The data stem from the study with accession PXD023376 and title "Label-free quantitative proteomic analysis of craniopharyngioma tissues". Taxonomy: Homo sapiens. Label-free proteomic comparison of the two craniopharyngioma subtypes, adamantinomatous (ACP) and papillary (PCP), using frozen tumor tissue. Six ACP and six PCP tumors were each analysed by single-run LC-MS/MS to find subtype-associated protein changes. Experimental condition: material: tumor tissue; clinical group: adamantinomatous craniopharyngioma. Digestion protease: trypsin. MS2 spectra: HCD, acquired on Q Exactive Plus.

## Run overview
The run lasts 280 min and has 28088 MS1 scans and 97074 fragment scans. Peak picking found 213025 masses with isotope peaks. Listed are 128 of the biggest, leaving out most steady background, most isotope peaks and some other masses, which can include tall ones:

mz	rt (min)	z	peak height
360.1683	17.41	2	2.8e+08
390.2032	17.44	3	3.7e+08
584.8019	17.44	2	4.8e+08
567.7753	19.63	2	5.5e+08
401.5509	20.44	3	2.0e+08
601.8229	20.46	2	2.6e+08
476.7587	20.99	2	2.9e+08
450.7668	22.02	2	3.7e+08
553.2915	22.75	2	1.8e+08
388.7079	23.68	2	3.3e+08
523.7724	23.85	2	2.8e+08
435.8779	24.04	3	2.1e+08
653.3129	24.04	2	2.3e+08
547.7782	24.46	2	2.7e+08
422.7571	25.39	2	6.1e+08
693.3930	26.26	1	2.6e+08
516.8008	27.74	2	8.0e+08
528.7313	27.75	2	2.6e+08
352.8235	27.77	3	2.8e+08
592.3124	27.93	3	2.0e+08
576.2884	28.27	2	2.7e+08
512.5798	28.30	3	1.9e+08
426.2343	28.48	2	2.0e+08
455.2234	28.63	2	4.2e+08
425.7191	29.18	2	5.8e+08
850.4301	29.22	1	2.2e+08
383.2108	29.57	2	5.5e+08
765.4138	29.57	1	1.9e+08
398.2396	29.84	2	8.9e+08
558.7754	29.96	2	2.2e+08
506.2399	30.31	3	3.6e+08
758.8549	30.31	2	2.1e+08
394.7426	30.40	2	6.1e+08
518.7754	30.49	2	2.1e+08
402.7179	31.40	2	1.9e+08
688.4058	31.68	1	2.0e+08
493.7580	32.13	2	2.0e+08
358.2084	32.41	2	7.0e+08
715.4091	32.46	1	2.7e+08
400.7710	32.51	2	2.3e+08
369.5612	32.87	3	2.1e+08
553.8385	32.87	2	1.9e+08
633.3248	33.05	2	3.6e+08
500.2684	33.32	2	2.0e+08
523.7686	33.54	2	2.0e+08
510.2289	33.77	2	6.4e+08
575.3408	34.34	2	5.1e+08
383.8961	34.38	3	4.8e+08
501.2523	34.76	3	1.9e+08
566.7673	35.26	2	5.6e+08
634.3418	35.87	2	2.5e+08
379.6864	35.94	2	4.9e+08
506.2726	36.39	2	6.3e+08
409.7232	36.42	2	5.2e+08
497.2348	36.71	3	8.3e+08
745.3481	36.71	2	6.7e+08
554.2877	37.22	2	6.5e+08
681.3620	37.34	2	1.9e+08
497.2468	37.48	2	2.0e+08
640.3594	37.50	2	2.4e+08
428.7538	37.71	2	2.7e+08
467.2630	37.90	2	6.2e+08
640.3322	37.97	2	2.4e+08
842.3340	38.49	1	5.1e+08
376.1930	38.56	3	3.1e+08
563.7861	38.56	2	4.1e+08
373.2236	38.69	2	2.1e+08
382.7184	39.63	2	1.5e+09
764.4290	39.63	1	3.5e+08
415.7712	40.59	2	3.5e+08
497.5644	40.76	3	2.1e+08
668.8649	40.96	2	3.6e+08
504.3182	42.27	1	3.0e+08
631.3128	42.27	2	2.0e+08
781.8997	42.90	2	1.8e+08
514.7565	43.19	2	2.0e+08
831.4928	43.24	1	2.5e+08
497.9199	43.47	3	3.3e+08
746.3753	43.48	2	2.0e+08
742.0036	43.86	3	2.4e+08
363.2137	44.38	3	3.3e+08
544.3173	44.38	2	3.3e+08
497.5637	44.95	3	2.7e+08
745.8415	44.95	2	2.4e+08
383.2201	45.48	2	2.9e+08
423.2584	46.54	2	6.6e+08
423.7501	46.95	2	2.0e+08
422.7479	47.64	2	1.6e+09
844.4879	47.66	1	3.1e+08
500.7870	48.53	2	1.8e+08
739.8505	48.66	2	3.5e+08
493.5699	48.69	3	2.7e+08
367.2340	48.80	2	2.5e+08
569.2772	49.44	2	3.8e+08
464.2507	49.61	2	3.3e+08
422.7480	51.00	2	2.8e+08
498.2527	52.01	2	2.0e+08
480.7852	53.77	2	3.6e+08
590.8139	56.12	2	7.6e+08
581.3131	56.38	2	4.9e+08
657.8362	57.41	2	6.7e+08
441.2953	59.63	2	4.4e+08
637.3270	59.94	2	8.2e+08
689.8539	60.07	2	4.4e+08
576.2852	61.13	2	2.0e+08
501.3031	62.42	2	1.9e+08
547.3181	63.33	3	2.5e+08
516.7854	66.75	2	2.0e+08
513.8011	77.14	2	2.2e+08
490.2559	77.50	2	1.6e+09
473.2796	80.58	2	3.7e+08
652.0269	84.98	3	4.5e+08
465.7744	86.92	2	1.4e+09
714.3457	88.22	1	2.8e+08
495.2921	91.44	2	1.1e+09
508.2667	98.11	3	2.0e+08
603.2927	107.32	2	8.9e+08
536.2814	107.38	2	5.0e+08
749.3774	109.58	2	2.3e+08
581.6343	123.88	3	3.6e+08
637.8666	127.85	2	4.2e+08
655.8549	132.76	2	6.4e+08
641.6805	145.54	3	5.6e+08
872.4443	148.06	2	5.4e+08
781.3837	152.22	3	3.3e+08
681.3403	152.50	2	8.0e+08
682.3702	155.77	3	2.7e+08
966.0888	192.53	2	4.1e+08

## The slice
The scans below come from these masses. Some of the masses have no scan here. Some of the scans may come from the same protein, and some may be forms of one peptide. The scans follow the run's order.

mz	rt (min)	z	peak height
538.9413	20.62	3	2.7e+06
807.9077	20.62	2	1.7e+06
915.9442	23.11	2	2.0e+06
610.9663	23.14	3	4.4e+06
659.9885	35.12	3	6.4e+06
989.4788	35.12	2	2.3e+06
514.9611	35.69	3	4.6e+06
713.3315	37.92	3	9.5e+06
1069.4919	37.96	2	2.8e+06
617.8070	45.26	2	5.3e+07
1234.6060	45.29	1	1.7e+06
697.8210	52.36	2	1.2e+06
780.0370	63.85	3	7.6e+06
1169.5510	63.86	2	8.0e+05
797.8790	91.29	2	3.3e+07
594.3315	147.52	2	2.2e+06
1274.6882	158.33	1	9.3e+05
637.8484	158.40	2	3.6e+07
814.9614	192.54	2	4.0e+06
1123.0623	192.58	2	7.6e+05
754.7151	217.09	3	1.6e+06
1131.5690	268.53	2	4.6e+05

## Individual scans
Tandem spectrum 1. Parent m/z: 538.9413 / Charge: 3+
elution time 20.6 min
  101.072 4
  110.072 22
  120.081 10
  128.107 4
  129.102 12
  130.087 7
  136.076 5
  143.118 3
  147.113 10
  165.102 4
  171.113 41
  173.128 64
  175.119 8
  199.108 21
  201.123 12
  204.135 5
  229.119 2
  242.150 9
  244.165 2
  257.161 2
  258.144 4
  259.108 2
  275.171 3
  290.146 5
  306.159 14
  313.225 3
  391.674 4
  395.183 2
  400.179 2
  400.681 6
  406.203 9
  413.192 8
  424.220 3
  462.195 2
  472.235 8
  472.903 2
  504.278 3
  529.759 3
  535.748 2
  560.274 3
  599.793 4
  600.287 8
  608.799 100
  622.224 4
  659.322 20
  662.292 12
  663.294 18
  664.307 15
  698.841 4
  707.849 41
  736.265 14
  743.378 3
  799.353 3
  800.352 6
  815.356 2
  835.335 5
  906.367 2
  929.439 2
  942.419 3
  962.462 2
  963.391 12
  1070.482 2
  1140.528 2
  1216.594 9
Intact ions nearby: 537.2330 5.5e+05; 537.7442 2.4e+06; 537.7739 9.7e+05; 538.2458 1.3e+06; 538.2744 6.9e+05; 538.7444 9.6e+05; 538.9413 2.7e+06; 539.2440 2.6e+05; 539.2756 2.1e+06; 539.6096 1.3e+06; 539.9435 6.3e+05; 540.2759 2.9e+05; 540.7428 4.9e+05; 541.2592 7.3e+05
Suggested sequence: SIPTPSNREETQQK 0.99
Source protein: Somatotropin (GH1, P01241)
Assignments:
y1 +K: 147.11
y2 +Q: 275.17
y4 +TQ: 504.28
y9++: 560.27
y10 +P: 1216.59
y10++: 608.80
y11++ +T: 659.32
y12++ +P: 707.85
y12+++: 472.24
b2 +SI: 201.12
y1-H2O: 129.10
y1-NH3: 130.09
y2-H2O: 257.16
y2-NH3: 258.14
y10-H2O++: 599.79
y10-NH3++: 600.29
y12-H2O++: 698.84
a2: 173.13
PT-CO internal: 171.11
PT internal: 199.11
TPSN internal: 400.18
imm(Q): 101.07

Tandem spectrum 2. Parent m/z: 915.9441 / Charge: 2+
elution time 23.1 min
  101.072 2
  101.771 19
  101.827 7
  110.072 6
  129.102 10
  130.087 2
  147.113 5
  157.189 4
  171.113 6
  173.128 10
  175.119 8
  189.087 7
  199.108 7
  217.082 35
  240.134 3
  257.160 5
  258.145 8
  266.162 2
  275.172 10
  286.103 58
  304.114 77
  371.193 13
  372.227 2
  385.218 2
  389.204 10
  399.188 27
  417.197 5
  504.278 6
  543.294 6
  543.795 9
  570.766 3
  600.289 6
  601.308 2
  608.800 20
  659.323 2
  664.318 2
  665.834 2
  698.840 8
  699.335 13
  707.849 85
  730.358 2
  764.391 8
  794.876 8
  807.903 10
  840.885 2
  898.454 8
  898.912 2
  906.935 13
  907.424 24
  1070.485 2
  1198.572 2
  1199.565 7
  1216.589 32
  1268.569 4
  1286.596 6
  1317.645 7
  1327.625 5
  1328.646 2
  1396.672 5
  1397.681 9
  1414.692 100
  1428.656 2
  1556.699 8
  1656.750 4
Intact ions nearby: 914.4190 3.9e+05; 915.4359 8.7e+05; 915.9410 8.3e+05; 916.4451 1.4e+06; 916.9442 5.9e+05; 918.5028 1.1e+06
Against scan 1, the neutral mass is about 216.07 Da heavier. Recurring here: scan 1's y1, y2, y4, y10, y10++, y11++ and y12++. Moved by the same mass: scan 1's b2 to 417.20 (b4 here).
Suggested sequence: SESIPTPSNREETQQK 0.99
Source protein: Somatotropin (GH1, P01241)
Assignments:
y1 +K: 147.11
y2 +Q: 275.17
y4 +TQ: 504.28
y10: 1216.59
y10++: 608.80
y11 +T: 1317.65
y11++: 659.32
y12 +P: 1414.69
y12++: 707.85
y13++ +I: 764.39
y14++ +S: 807.90
b2 +SE: 217.08
b3 +S: 304.11
b4 +I: 417.20
b11: 1198.57
b13 +ET: 1428.66
y1-H2O: 129.10
y1-NH3: 130.09
y2-H2O: 257.16
y2-NH3: 258.15
y3-H2O: 385.22
y10-NH3: 1199.57
y10-NH3++: 600.29
y12-H2O: 1396.67
y12-H2O++: 698.84
y12-NH3++: 699.34
b3-H2O: 286.10
b4-H2O: 399.19
a2: 189.09
a4: 389.20
p-H2O++: 906.94
p-NH3++: 907.42
PT-CO internal: 171.11
PT internal: 199.11
imm(Q): 101.07

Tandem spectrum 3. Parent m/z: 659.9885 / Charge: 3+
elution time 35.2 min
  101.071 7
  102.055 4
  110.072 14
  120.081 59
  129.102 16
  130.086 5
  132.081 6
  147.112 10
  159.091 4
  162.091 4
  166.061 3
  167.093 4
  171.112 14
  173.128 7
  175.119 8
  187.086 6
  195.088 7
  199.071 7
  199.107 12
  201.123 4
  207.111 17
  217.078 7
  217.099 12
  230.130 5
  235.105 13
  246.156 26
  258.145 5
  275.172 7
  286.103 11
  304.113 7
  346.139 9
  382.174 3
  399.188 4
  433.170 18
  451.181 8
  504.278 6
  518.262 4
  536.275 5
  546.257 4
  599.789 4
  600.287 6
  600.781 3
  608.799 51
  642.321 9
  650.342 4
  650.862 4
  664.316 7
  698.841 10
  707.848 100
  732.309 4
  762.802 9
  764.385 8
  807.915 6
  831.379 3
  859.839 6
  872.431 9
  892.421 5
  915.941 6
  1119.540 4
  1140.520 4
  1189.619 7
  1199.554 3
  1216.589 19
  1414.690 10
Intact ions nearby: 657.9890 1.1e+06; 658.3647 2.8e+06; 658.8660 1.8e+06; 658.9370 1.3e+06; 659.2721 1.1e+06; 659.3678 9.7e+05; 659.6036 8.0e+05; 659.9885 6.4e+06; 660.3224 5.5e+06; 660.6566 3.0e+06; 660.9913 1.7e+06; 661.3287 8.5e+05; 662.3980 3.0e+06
Against scan 2, the neutral mass is about 147.07 Da heavier. Shared peaks include scan 2's y1, y2, y4, y12, y12++, y13++ and y14++. Shifted by that mass: scan 2's b3 to 451.18 (b4 here).
Suggested sequence: FSESIPTPSNREETQQK 0.99
Source protein: Somatotropin (GH1, P01241)
Assignments:
y1 +K: 147.11
y2 +Q: 275.17
y4 +TQ: 504.28
y9: 1119.54
y12 +PTP: 1414.69
y12++: 707.85
y13++ +I: 764.39
y14++ +S: 807.92
y15++ +E: 872.43
y16++ +S: 915.94
b2 +FS: 235.11
b4 +ES: 451.18
b11: 1216.59
b11++: 608.80
y1-H2O: 129.10
y1-NH3: 130.09
y2-NH3: 258.15
y12-H2O++: 698.84
b2-H2O: 217.10
b3-H2O: 346.14
b4-H2O: 433.17
b5-H2O: 546.26
b11-NH3: 1199.55
b11-H2O++: 599.79
b11-NH3++: 600.29
b12-H2O++: 664.32
a2: 207.11
PT-CO internal: 171.11
SI-CO internal: 173.13
PT internal: 199.11
SI internal: 201.12
SES-H2O internal: 286.10
SES internal: 304.11
imm(Q): 101.07
imm(E): 102.06
imm(F): 120.08

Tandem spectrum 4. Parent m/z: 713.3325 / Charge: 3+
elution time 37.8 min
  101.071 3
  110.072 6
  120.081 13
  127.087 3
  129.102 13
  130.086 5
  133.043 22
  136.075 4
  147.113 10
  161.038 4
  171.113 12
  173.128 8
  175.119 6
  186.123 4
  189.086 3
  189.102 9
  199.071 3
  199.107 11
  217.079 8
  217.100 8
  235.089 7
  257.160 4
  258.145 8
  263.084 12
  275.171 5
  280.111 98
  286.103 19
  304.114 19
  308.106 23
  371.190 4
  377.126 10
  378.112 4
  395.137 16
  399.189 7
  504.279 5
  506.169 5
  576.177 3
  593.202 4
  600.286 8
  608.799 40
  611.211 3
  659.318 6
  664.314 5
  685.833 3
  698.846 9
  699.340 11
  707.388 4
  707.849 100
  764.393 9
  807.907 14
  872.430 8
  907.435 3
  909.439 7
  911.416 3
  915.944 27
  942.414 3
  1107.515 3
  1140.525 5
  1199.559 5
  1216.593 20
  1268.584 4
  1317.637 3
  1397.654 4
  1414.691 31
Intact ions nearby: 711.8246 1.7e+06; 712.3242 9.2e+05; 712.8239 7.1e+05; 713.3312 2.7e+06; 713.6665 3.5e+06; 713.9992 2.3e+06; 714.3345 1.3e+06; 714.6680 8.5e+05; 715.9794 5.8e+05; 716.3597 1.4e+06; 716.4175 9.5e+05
Against scan 3, the neutral mass is about 160.03 Da heavier. The peaks in common include scan 3's y2, y4, y12, y12++, y13++, y14++, y15++ and y16++. Moved by the same mass: that scan's b2 to 395.14 (b3 here), b4 to 611.21 (b5 here).
Suggested sequence: C[+57.0215]FSESIPTPSNREETQQK 0.99
Source protein: Somatotropin (GH1, P01241)
Assignments:
y1 +K: 147.11
y2 +Q: 275.17
y4 +TQ: 504.28
y10: 1216.59
y10++: 608.80
y11 +T: 1317.64
y11++: 659.32
y12 +P: 1414.69
y12++: 707.85
y13++ +I: 764.39
y14++ +S: 807.91
y15++ +E: 872.43
y16++ +S: 915.94
b2 +C[+57.0215]F: 308.11
b3 +S: 395.14
b5 +ES: 611.21
y1-H2O: 129.10
y1-NH3: 130.09
y2-H2O: 257.16
y2-NH3: 258.15
y10-NH3: 1199.56
y10-NH3++: 600.29
y12-NH3: 1397.65
y12-H2O++: 698.85
y12-NH3++: 699.34
y16-NH3++: 907.44
b3-H2O: 377.13
b4-H2O: 506.17
b5-H2O: 593.20
a1: 133.04
a2: 280.11
PT-CO internal: 171.11
PT internal: 199.11
SES-H2O internal: 286.10
SES internal: 304.11
imm(Q): 101.07
imm(F): 120.08

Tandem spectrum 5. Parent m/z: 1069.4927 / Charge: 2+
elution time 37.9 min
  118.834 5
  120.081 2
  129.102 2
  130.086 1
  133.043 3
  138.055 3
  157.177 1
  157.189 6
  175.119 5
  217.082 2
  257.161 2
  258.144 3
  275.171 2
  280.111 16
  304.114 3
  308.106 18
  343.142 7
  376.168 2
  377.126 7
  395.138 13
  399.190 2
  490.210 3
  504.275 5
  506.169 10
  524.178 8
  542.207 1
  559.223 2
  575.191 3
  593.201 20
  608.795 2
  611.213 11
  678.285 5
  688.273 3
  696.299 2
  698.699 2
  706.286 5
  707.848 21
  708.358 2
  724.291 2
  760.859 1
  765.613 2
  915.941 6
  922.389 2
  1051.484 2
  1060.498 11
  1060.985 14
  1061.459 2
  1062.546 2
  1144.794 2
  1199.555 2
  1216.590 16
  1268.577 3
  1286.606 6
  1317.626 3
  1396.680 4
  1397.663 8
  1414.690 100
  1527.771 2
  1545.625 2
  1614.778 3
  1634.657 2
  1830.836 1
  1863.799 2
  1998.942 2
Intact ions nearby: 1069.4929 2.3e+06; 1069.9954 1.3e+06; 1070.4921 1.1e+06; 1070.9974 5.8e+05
Same neutral mass as scan 4, in a different charge state and at about the same time. Recurring here: that scan's y2, y4, y10, y10++, y11, y12, y12++ and y16++.
Suggested sequence: C[+57.0215]FSESIPTPSNREETQQK 0.99
Source protein: Somatotropin (GH1, P01241)
Assignments:
y2 +QK: 275.17
y4 +TQ: 504.28
y10: 1216.59
y10++: 608.80
y11 +T: 1317.63
y12 +P: 1414.69
y12++: 707.85
y13 +I: 1527.77
y14 +S: 1614.78
y16++ +SE: 915.94
b2 +C[+57.0215]F: 308.11
b3 +S: 395.14
b4 +E: 524.18
b5 +S: 611.21
b6 +I: 724.29
b8 +PT: 922.39
b16: 1863.80
y1-H2O: 129.10
y1-NH3: 130.09
y2-H2O: 257.16
y2-NH3: 258.14
y10-NH3: 1199.56
y12-H2O: 1396.68
y12-NH3: 1397.66
b3-H2O: 377.13
b4-H2O: 506.17
b5-H2O: 593.20
b6-H2O: 706.29
a1: 133.04
a2: 280.11
a6: 696.30
p-H2O++: 1060.50
p-NH3++: 1060.99
SE internal: 217.08
SES internal: 304.11
imm(F): 120.08

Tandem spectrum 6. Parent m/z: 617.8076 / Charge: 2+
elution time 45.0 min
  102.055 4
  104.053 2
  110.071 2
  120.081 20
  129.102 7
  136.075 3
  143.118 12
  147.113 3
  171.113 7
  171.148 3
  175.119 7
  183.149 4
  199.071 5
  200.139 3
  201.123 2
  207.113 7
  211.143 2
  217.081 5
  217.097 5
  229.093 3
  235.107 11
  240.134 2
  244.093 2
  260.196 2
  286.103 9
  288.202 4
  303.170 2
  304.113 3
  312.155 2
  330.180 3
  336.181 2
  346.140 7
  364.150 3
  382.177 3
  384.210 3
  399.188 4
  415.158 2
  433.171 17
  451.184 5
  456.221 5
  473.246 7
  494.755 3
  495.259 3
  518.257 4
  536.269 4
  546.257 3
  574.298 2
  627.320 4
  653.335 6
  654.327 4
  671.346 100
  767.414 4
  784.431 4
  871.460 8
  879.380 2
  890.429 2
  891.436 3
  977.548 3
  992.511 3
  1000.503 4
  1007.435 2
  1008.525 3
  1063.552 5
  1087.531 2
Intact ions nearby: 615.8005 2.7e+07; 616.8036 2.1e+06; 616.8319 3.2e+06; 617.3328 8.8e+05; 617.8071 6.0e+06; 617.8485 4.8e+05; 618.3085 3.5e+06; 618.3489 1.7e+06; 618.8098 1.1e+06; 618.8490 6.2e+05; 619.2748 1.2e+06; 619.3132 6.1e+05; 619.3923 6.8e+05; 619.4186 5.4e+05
Compared with scan 3, the neutral mass is about 743.34 Da lighter. Shared peaks include that scan's b2 and b4. Moved by the same mass: scan 3's y12 to 671.35 (y6 here).
Suggested sequence: FSESIPTPSNR 0.99
Source protein: Somatotropin (GH1, P01241) (or a close relative)
Assignments:
y1 +R: 175.12
y4 +PSN: 473.25
y5 +T: 574.30
y6 +P: 671.35
y7 +I: 784.43
y8 +S: 871.46
y9 +E: 1000.50
y10 +S: 1087.53
b2 +FS: 235.11
b3 +E: 364.15
b4 +S: 451.18
y4-NH3: 456.22
y6-H2O: 653.34
y7-NH3++: 384.21
b2-H2O: 217.10
b3-H2O: 346.14
b4-H2O: 433.17
b5-H2O: 546.26
a2: 207.11
IP-CO internal: 183.15
SE-H2O internal: 199.07
SI internal: 201.12
IP internal: 211.14
SE internal: 217.08
SES-H2O internal: 286.10
SES internal: 304.11
imm(E): 102.06
imm(F): 120.08

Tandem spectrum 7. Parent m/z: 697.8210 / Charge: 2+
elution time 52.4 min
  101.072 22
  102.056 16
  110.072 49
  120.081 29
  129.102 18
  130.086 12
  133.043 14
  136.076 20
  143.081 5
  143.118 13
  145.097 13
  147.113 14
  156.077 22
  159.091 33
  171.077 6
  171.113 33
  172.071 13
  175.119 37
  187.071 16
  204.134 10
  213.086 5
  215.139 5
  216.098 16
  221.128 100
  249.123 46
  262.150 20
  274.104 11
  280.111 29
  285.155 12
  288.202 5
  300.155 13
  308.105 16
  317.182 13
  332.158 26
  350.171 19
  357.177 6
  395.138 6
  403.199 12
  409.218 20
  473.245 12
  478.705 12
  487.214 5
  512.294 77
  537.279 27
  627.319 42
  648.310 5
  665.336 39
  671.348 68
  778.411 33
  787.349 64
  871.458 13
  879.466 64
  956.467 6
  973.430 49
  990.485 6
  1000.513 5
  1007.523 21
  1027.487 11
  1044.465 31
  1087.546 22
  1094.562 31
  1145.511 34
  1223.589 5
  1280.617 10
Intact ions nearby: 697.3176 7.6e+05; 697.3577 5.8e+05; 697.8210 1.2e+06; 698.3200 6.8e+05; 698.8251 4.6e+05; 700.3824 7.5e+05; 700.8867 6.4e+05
Compared with scan 6, the neutral mass is about 160.03 Da heavier. Recurring here: that scan's y1, y4, y6, y8, y9 and y10. Shifted by that mass: that scan's b2 to 395.14 (b3 here).
Suggested sequence: C[+57.0215]FSESIPTPSNR 0.99
Source protein: Somatotropin (GH1, P01241) (or a close relative)
Assignments:
y1 +R: 175.12
y4 +PSN: 473.25
y6 +PT: 671.35
y8 +SI: 871.46
y9 +E: 1000.51
y10 +S: 1087.55
b2 +C[+57.0215]F: 308.11
b3 +S: 395.14
a1: 133.04
a2: 280.11
imm(E): 102.06
imm(F): 120.08

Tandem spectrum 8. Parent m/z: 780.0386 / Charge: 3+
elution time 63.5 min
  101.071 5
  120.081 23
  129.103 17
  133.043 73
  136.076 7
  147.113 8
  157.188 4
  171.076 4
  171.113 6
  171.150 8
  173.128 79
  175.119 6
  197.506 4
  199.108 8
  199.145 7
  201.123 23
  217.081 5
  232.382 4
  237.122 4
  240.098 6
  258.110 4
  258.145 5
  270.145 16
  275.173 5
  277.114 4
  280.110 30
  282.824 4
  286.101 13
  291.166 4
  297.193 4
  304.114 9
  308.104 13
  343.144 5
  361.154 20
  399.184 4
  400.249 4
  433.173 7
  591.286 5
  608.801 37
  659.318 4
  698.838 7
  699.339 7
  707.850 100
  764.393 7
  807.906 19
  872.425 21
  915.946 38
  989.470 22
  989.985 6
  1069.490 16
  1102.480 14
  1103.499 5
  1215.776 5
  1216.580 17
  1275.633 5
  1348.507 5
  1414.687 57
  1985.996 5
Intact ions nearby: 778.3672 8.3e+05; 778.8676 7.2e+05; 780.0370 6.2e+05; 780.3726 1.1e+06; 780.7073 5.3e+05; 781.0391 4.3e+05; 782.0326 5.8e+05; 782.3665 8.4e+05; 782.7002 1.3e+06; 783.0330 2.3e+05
Against scan 4, the neutral mass is about 200.12 Da heavier. The peaks in common include scan 4's y10++, y11++, y12, y12++, y13++, y14++, y15++ and y16++.
Suggested sequence: SLC[+57.0215]FSESIPTPSNREETQQK 0.99
Source protein: Somatotropin (GH1, P01241)
Assignments:
y1 +K: 147.11
y2 +Q: 275.17
y10: 1216.58
y10++: 608.80
y11++ +T: 659.32
y12 +P: 1414.69
y12++: 707.85
y13++ +I: 764.39
y14++ +S: 807.91
y15++ +E: 872.43
y16++ +S: 915.95
y17++ +F: 989.47
y18++ +C[+57.0215]: 1069.49
b2 +SL: 201.12
b3 +C[+57.0215]: 361.15
y1-H2O: 129.10
y2-NH3: 258.15
y12-H2O++: 698.84
y12-NH3++: 699.34
b3-H2O: 343.14
a2: 173.13
PT-CO internal: 171.11
PT internal: 199.11
SE internal: 217.08
C[+57.0215]F-CO internal: 280.11
SES-H2O internal: 286.10
SES internal: 304.11
C[+57.0215]F internal: 308.10
imm(Q): 101.07
imm(F): 120.08
imm(C(cam)): 133.04

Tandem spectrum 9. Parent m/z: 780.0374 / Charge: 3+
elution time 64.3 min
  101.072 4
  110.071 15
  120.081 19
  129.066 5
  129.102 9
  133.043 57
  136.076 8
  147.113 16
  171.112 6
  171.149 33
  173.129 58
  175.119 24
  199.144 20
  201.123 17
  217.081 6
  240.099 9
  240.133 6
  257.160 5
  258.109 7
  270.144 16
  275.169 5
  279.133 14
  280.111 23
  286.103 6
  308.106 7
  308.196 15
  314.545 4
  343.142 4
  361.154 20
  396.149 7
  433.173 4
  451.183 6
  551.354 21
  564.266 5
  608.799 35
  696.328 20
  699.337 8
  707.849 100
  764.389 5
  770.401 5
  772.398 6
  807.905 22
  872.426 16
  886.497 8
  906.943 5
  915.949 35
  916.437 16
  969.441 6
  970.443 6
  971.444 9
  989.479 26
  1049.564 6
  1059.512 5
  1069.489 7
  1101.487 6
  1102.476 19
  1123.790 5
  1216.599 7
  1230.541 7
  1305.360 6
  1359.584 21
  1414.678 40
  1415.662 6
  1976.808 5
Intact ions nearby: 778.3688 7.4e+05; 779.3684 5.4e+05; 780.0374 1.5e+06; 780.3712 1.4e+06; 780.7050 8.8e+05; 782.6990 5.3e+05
Same precursor as scan 8. The peaks in common include that scan's y12, y12++, y13++, y14++, y15++, y16++, y17++ and y18++.
Suggested sequence: SLC[+57.0215]FSESIPTPSNREETQQK 0.99
Source protein: Somatotropin (GH1, P01241)
Assignments:
y1 +K: 147.11
y2 +Q: 275.17
y10: 1216.60
y10++: 608.80
y12 +PT: 1414.68
y12++: 707.85
y13++ +I: 764.39
y14++ +S: 807.91
y15++ +E: 872.43
y16++ +S: 915.95
y17++ +F: 989.48
y18++ +C[+57.0215]: 1069.49
b2 +SL: 201.12
b3 +C[+57.0215]: 361.15
y1-H2O: 129.10
y2-H2O: 257.16
y12-NH3++: 699.34
y16-H2O++: 906.94
b3-H2O: 343.14
a2: 173.13
SE internal: 217.08
C[+57.0215]F-CO internal: 280.11
C[+57.0215]F internal: 308.11
FSES internal: 451.18
imm(Q): 101.07
imm(F): 120.08
imm(C(cam)): 133.04

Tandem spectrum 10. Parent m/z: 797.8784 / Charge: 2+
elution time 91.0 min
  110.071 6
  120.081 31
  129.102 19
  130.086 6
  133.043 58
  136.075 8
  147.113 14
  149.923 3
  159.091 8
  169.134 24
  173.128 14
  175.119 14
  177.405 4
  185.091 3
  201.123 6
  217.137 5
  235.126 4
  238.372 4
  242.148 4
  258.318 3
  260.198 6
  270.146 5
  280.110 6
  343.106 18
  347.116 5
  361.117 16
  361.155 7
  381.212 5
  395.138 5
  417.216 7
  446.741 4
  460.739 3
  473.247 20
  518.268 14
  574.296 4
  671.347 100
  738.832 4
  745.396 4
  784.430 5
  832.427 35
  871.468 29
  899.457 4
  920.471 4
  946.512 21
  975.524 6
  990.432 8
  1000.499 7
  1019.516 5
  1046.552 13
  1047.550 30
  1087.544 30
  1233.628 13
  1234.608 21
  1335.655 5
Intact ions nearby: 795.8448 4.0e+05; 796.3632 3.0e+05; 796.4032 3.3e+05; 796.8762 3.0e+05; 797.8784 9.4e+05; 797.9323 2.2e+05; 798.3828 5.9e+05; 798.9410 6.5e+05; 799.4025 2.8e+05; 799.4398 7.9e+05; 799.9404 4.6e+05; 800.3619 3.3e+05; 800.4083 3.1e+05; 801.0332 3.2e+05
Against scan 7, the neutral mass is about 200.11 Da heavier. Recurring here: that scan's y1, y4, y6, y8, y9 and y10.
Suggested sequence: SLC[+57.0215]FSESIPTPSNR 0.99
Source protein: Somatotropin (GH1, P01241) (or a close relative)
Assignments:
y1 +R: 175.12
y4 +PSN: 473.25
y5 +T: 574.30
y6 +P: 671.35
y7 +I: 784.43
y8 +S: 871.47
y9 +E: 1000.50
y10 +S: 1087.54
y11 +F: 1234.61
b2 +SL: 201.12
b3 +C[+57.0215]: 361.16
a2: 173.13
PS internal: 185.09
C[+57.0215]FS internal: 395.14
imm(F): 120.08
imm(C(cam)): 133.04

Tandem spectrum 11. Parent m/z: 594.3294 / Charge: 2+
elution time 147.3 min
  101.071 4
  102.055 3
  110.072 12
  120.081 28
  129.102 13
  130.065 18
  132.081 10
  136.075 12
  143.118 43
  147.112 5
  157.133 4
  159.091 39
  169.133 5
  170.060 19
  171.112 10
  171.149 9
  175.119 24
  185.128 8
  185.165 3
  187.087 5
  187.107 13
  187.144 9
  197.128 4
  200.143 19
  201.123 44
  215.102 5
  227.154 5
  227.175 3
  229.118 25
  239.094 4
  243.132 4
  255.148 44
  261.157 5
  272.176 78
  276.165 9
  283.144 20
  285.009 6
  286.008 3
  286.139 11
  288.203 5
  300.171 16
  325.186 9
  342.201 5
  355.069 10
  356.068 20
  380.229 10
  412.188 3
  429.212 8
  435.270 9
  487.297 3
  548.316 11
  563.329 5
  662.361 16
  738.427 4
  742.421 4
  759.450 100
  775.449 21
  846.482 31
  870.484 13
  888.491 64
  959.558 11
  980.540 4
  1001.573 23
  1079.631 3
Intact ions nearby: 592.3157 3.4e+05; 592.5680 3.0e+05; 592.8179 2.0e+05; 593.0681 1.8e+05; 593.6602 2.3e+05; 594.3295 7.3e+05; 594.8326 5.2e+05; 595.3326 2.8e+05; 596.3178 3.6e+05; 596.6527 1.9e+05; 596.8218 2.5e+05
Suggested sequence: WLEPVQFLR 0.99
Source protein: Somatotropin (GH1, P01241)
Assignments:
y1 +R: 175.12
y2 +L: 288.20
y3 +F: 435.27
y4 +Q: 563.33
y6 +PV: 759.45
y6++: 380.23
y7 +E: 888.49
y8 +L: 1001.57
b2 +WL: 300.17
b3 +E: 429.21
y6-NH3: 742.42
y7-H2O: 870.48
a2: 272.18
PV-CO internal: 169.13
PV internal: 197.13
LE internal: 243.13
PVQ internal: 325.19
imm(Q): 101.07
imm(E): 102.06
imm(F): 120.08
imm(W): 159.09

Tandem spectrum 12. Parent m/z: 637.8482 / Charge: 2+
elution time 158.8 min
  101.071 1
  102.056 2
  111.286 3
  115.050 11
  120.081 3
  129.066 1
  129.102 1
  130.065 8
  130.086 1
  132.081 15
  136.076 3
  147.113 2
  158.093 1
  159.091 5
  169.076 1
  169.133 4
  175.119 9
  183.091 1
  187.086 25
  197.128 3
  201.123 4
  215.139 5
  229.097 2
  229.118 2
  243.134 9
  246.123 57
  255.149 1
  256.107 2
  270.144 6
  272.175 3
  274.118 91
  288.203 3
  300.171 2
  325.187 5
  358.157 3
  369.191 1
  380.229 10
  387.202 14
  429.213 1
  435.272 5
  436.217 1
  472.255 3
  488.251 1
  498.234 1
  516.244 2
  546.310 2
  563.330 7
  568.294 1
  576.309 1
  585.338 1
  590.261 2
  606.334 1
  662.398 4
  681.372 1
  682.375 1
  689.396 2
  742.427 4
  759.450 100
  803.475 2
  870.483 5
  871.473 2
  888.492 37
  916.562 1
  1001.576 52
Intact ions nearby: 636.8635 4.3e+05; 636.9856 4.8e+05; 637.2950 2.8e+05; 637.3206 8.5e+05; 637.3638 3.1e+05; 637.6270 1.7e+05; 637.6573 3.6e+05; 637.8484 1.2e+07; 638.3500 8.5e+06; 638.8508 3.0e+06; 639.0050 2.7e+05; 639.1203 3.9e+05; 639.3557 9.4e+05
Against scan 11, the neutral mass is about 87.04 Da heavier. Shared peaks include that scan's y1, y2, y3, y4, y6, y6++, y7 and y8. Shifted by that mass: that scan's b2 to 387.20 (b3 here), b3 to 516.24 (b4 here).
Suggested sequence: SWLEPVQFLR 0.99
Source protein: Somatotropin (GH1, P01241)
Assignments:
y1 +R: 175.12
y2 +L: 288.20
y3 +F: 435.27
y4 +Q: 563.33
y5 +V: 662.40
y6 +P: 759.45
y6++: 380.23
y7 +E: 888.49
y8 +L: 1001.58
b2 +SW: 274.12
b3 +L: 387.20
b4 +E: 516.24
y1-NH3: 158.09
y6-NH3: 742.43
y7-H2O: 870.48
y7-NH3: 871.47
b2-H2O: 256.11
b3-H2O: 369.19
b4-H2O: 498.23
a2: 246.12
a4: 488.25
PV-CO internal: 169.13
PV internal: 197.13
LE-CO internal: 215.14
LE internal: 243.13
WL-CO internal: 272.18
WL internal: 300.17
PVQ internal: 325.19
WLE internal: 429.21
PVQF internal: 472.26
PVQFL internal: 585.34
imm(Q): 101.07
imm(E): 102.06
imm(F): 120.08
imm(W): 159.09

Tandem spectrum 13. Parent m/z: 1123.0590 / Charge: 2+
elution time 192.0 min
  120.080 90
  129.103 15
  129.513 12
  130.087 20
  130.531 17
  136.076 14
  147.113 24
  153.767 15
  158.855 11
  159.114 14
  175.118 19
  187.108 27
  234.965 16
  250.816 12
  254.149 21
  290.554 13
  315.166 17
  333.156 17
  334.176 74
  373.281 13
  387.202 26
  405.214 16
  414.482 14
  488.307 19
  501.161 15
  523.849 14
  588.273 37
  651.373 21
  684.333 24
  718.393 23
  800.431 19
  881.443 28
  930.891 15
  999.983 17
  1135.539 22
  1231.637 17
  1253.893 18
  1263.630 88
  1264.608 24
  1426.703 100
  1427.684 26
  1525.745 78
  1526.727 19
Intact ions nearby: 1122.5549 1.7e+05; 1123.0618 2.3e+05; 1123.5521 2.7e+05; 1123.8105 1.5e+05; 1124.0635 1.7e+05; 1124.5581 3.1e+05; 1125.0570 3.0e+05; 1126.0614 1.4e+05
Suggested sequence: SVFANSLVYGASDSN[-17.0265]VYDLLK 0.65
Source protein: Somatotropin (GH1, P01241), if the peptide is right
Assignments:
y1 +K: 147.11
y3 +LL: 373.28
y4 +D: 488.31
y5 +Y: 651.37
y12: 1264.61
y13 +Y: 1427.68
y14 +V: 1526.73
b2 +SV: 187.11
b3 +F: 334.18
b4 +A: 405.21
y1-H2O: 129.10
y1-NH3: 130.09
b4-H2O: 387.20
b6-H2O: 588.27
b8-H2O: 800.43
a2: 159.11
NSL internal: 315.17
FAN internal: 333.16
imm(F): 120.08
imm(Y): 136.08

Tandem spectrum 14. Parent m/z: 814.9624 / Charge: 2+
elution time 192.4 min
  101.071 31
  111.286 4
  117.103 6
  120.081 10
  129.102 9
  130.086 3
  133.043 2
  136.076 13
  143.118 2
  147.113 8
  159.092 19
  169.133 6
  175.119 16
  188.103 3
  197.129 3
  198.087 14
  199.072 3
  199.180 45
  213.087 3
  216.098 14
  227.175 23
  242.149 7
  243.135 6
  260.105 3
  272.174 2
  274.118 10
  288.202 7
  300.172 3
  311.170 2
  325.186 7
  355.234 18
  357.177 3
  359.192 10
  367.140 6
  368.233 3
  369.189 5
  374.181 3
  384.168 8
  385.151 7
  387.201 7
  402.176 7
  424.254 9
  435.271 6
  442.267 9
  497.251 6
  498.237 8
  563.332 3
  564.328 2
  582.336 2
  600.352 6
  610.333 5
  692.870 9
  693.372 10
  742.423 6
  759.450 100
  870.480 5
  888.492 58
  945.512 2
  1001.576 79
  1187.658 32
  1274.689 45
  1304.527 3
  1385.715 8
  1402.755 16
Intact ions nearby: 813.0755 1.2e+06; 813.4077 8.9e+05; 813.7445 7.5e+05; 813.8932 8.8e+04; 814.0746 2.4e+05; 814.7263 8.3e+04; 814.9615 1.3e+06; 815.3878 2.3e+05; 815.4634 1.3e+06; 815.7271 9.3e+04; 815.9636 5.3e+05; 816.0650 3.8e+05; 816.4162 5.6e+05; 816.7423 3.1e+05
Compared with scan 12, the neutral mass is about 354.23 Da heavier. Recurring here: scan 12's y1, y2, y3, y4, y6, y7 and y8. Moved by the same mass: scan 12's b4 to 870.48 (b7 here).
Suggested sequence: LIQSWLEPVQFLR 0.99
Source protein: Somatotropin (GH1, P01241)
Assignments:
y1 +R: 175.12
y2 +L: 288.20
y3 +F: 435.27
y4 +Q: 563.33
y6 +PV: 759.45
y7 +E: 888.49
y8 +L: 1001.58
y9 +W: 1187.66
y10 +S: 1274.69
y11 +Q: 1402.76
b2 +LI: 227.18
b3 +Q: 355.23
b4 +S: 442.27
b7 +WLE: 870.48
y6-NH3: 742.42
y11-NH3: 1385.72
y11-H2O++: 692.87
b4-H2O: 424.25
b5-H2O: 610.33
a2: 199.18
PV-CO internal: 169.13
QS-CO internal: 188.10
PV internal: 197.13
QS-H2O internal: 198.09
QS internal: 216.10
IQ internal: 242.15
LE internal: 243.14
WL-CO internal: 272.17
SW internal: 274.12
WL internal: 300.17
PVQ internal: 325.19
SWL-H2O internal: 369.19
QSW-H2O internal: 384.17
SWL internal: 387.20
QSW internal: 402.18
imm(Q): 101.07
imm(F): 120.08
imm(W): 159.09
y11-H2O++ isotope: 693.37

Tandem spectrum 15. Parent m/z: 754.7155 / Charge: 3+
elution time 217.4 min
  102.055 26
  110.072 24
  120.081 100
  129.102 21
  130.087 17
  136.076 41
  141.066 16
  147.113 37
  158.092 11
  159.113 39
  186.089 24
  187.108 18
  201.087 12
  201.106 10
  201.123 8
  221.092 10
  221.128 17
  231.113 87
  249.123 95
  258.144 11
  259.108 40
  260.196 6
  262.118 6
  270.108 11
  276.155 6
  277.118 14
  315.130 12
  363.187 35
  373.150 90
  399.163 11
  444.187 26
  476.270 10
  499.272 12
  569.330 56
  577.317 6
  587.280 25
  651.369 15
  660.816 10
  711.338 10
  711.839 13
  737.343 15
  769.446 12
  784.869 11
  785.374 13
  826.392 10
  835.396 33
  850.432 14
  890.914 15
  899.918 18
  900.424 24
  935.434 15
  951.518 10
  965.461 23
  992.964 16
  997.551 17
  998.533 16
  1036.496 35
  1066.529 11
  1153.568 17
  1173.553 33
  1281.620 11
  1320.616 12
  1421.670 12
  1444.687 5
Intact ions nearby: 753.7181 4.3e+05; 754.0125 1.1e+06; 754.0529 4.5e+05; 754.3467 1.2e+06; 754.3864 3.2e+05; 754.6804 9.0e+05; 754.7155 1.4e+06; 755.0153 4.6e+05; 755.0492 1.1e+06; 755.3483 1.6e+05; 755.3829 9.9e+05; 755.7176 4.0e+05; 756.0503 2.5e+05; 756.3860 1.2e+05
Suggested sequence: SVFANSLVYGASDSNVYDLLK 0.90
Source protein: Somatotropin (GH1, P01241)
Assignments:
y1 +K: 147.11
y2 +L: 260.20
y5 +YDL: 651.37
y8 +SNV: 951.52
y8++: 476.27
y9 +D: 1066.53
y10 +S: 1153.57
y12 +GA: 1281.62
y13 +Y: 1444.69
b2 +SV: 187.11
y1-H2O: 129.10
y1-NH3: 130.09
a2: 159.11
imm(F): 120.08
imm(Y): 136.08
Likely interfering peptide: EFNAETFTFHADIC[+57.0215]TLSEK, charge 3, m/z 754.01; its peaks: y2 276.16, b2 277.12, y3 363.19, y5 577.32, y6 737.34, y7 850.43, y8 965.46, y9 1036.50, y10 1173.55, y11 1320.62, y12 1421.67

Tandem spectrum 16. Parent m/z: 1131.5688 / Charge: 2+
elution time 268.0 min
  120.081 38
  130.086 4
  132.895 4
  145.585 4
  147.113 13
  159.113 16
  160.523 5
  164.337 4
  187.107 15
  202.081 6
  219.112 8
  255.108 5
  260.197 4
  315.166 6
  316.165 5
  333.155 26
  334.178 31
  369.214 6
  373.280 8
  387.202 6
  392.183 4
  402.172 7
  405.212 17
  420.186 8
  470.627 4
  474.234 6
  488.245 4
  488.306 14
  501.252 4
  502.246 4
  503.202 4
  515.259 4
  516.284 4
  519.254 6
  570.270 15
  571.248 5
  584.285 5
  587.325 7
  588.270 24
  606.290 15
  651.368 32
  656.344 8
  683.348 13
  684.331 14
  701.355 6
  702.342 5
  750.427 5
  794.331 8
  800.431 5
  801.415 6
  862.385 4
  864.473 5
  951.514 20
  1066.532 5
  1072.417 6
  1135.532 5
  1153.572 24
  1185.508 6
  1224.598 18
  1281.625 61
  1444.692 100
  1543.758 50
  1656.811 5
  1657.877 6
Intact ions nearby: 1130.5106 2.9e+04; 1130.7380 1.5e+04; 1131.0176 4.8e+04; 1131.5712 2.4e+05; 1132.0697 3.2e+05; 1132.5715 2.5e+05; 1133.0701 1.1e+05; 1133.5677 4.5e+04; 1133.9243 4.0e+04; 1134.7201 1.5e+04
The same neutral mass as scan 15, at another charge, but 51 min later. Shared peaks include scan 15's y1, y2, y5, y8, y9, y10, y12 and y13.
Suggested sequence: SVFANSLVYGASDSNVYDLLK 0.99
Source protein: Somatotropin (GH1, P01241)
Assignments:
y1 +K: 147.11
y2 +L: 260.20
y3 +L: 373.28
y4 +D: 488.31
y5 +Y: 651.37
y6 +V: 750.43
y7 +N: 864.47
y8 +S: 951.51
y9 +D: 1066.53
y10 +S: 1153.57
y11 +A: 1224.60
y12 +G: 1281.63
y13 +Y: 1444.69
y14 +V: 1543.76
b2 +SV: 187.11
b3 +F: 334.18
b4 +A: 405.21
b5 +N: 519.25
b6 +S: 606.29
y1-NH3: 130.09
b3-H2O: 316.17
b4-H2O: 387.20
b6-H2O: 588.27
b7-H2O: 701.36
b7-NH3: 702.34
b8-H2O: 800.43
b8-NH3: 801.42
a2: 159.11
NS internal: 202.08
FA internal: 219.11
NSL internal: 315.17
FAN internal: 333.16
YDL internal: 392.18
FANS internal: 420.19
imm(F): 120.08

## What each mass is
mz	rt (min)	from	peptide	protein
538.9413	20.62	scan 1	SIPTPSNREETQQK	GH1
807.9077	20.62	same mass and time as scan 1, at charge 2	SIPTPSNREETQQK	GH1
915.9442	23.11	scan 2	SESIPTPSNREETQQK	GH1
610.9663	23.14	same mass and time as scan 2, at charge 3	SESIPTPSNREETQQK	GH1
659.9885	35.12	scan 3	FSESIPTPSNREETQQK	GH1
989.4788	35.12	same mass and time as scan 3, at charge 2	FSESIPTPSNREETQQK	GH1
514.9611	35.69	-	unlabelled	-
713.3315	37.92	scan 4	C[+57.0215]FSESIPTPSNREETQQK	GH1
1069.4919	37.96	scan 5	C[+57.0215]FSESIPTPSNREETQQK	GH1
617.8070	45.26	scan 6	FSESIPTPSNR	GH1 (or a close relative)
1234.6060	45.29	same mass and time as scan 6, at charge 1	FSESIPTPSNR	GH1 (or a close relative)
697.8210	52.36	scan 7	C[+57.0215]FSESIPTPSNR	GH1 (or a close relative)
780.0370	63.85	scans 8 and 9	SLC[+57.0215]FSESIPTPSNREETQQK	GH1
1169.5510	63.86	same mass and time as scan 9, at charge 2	SLC[+57.0215]FSESIPTPSNREETQQK	GH1
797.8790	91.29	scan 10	SLC[+57.0215]FSESIPTPSNR	GH1 (or a close relative)
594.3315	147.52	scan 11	WLEPVQFLR	GH1
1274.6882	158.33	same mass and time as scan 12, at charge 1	SWLEPVQFLR	GH1
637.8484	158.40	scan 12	SWLEPVQFLR	GH1
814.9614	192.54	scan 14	LIQSWLEPVQFLR	GH1
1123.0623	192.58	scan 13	SVFANSLVYGASDSN[-17.0265]VYDLLK (uncertain)	GH1, if the peptide is right
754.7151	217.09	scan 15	SVFANSLVYGASDSNVYDLLK	GH1
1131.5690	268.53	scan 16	SVFANSLVYGASDSNVYDLLK	GH1

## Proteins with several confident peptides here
- Scans 1, 2, 3, 4, 5, 6, 7, 8, 9, 10, 11, 12, 14, 15 and 16: 12 peptides of Somatotropin (GH1, P01241). These scans cover residues 77-96 and 108-141 of its 217 residues. 3 of the peptides could also come from a close relative. Scan 13 may belong here too.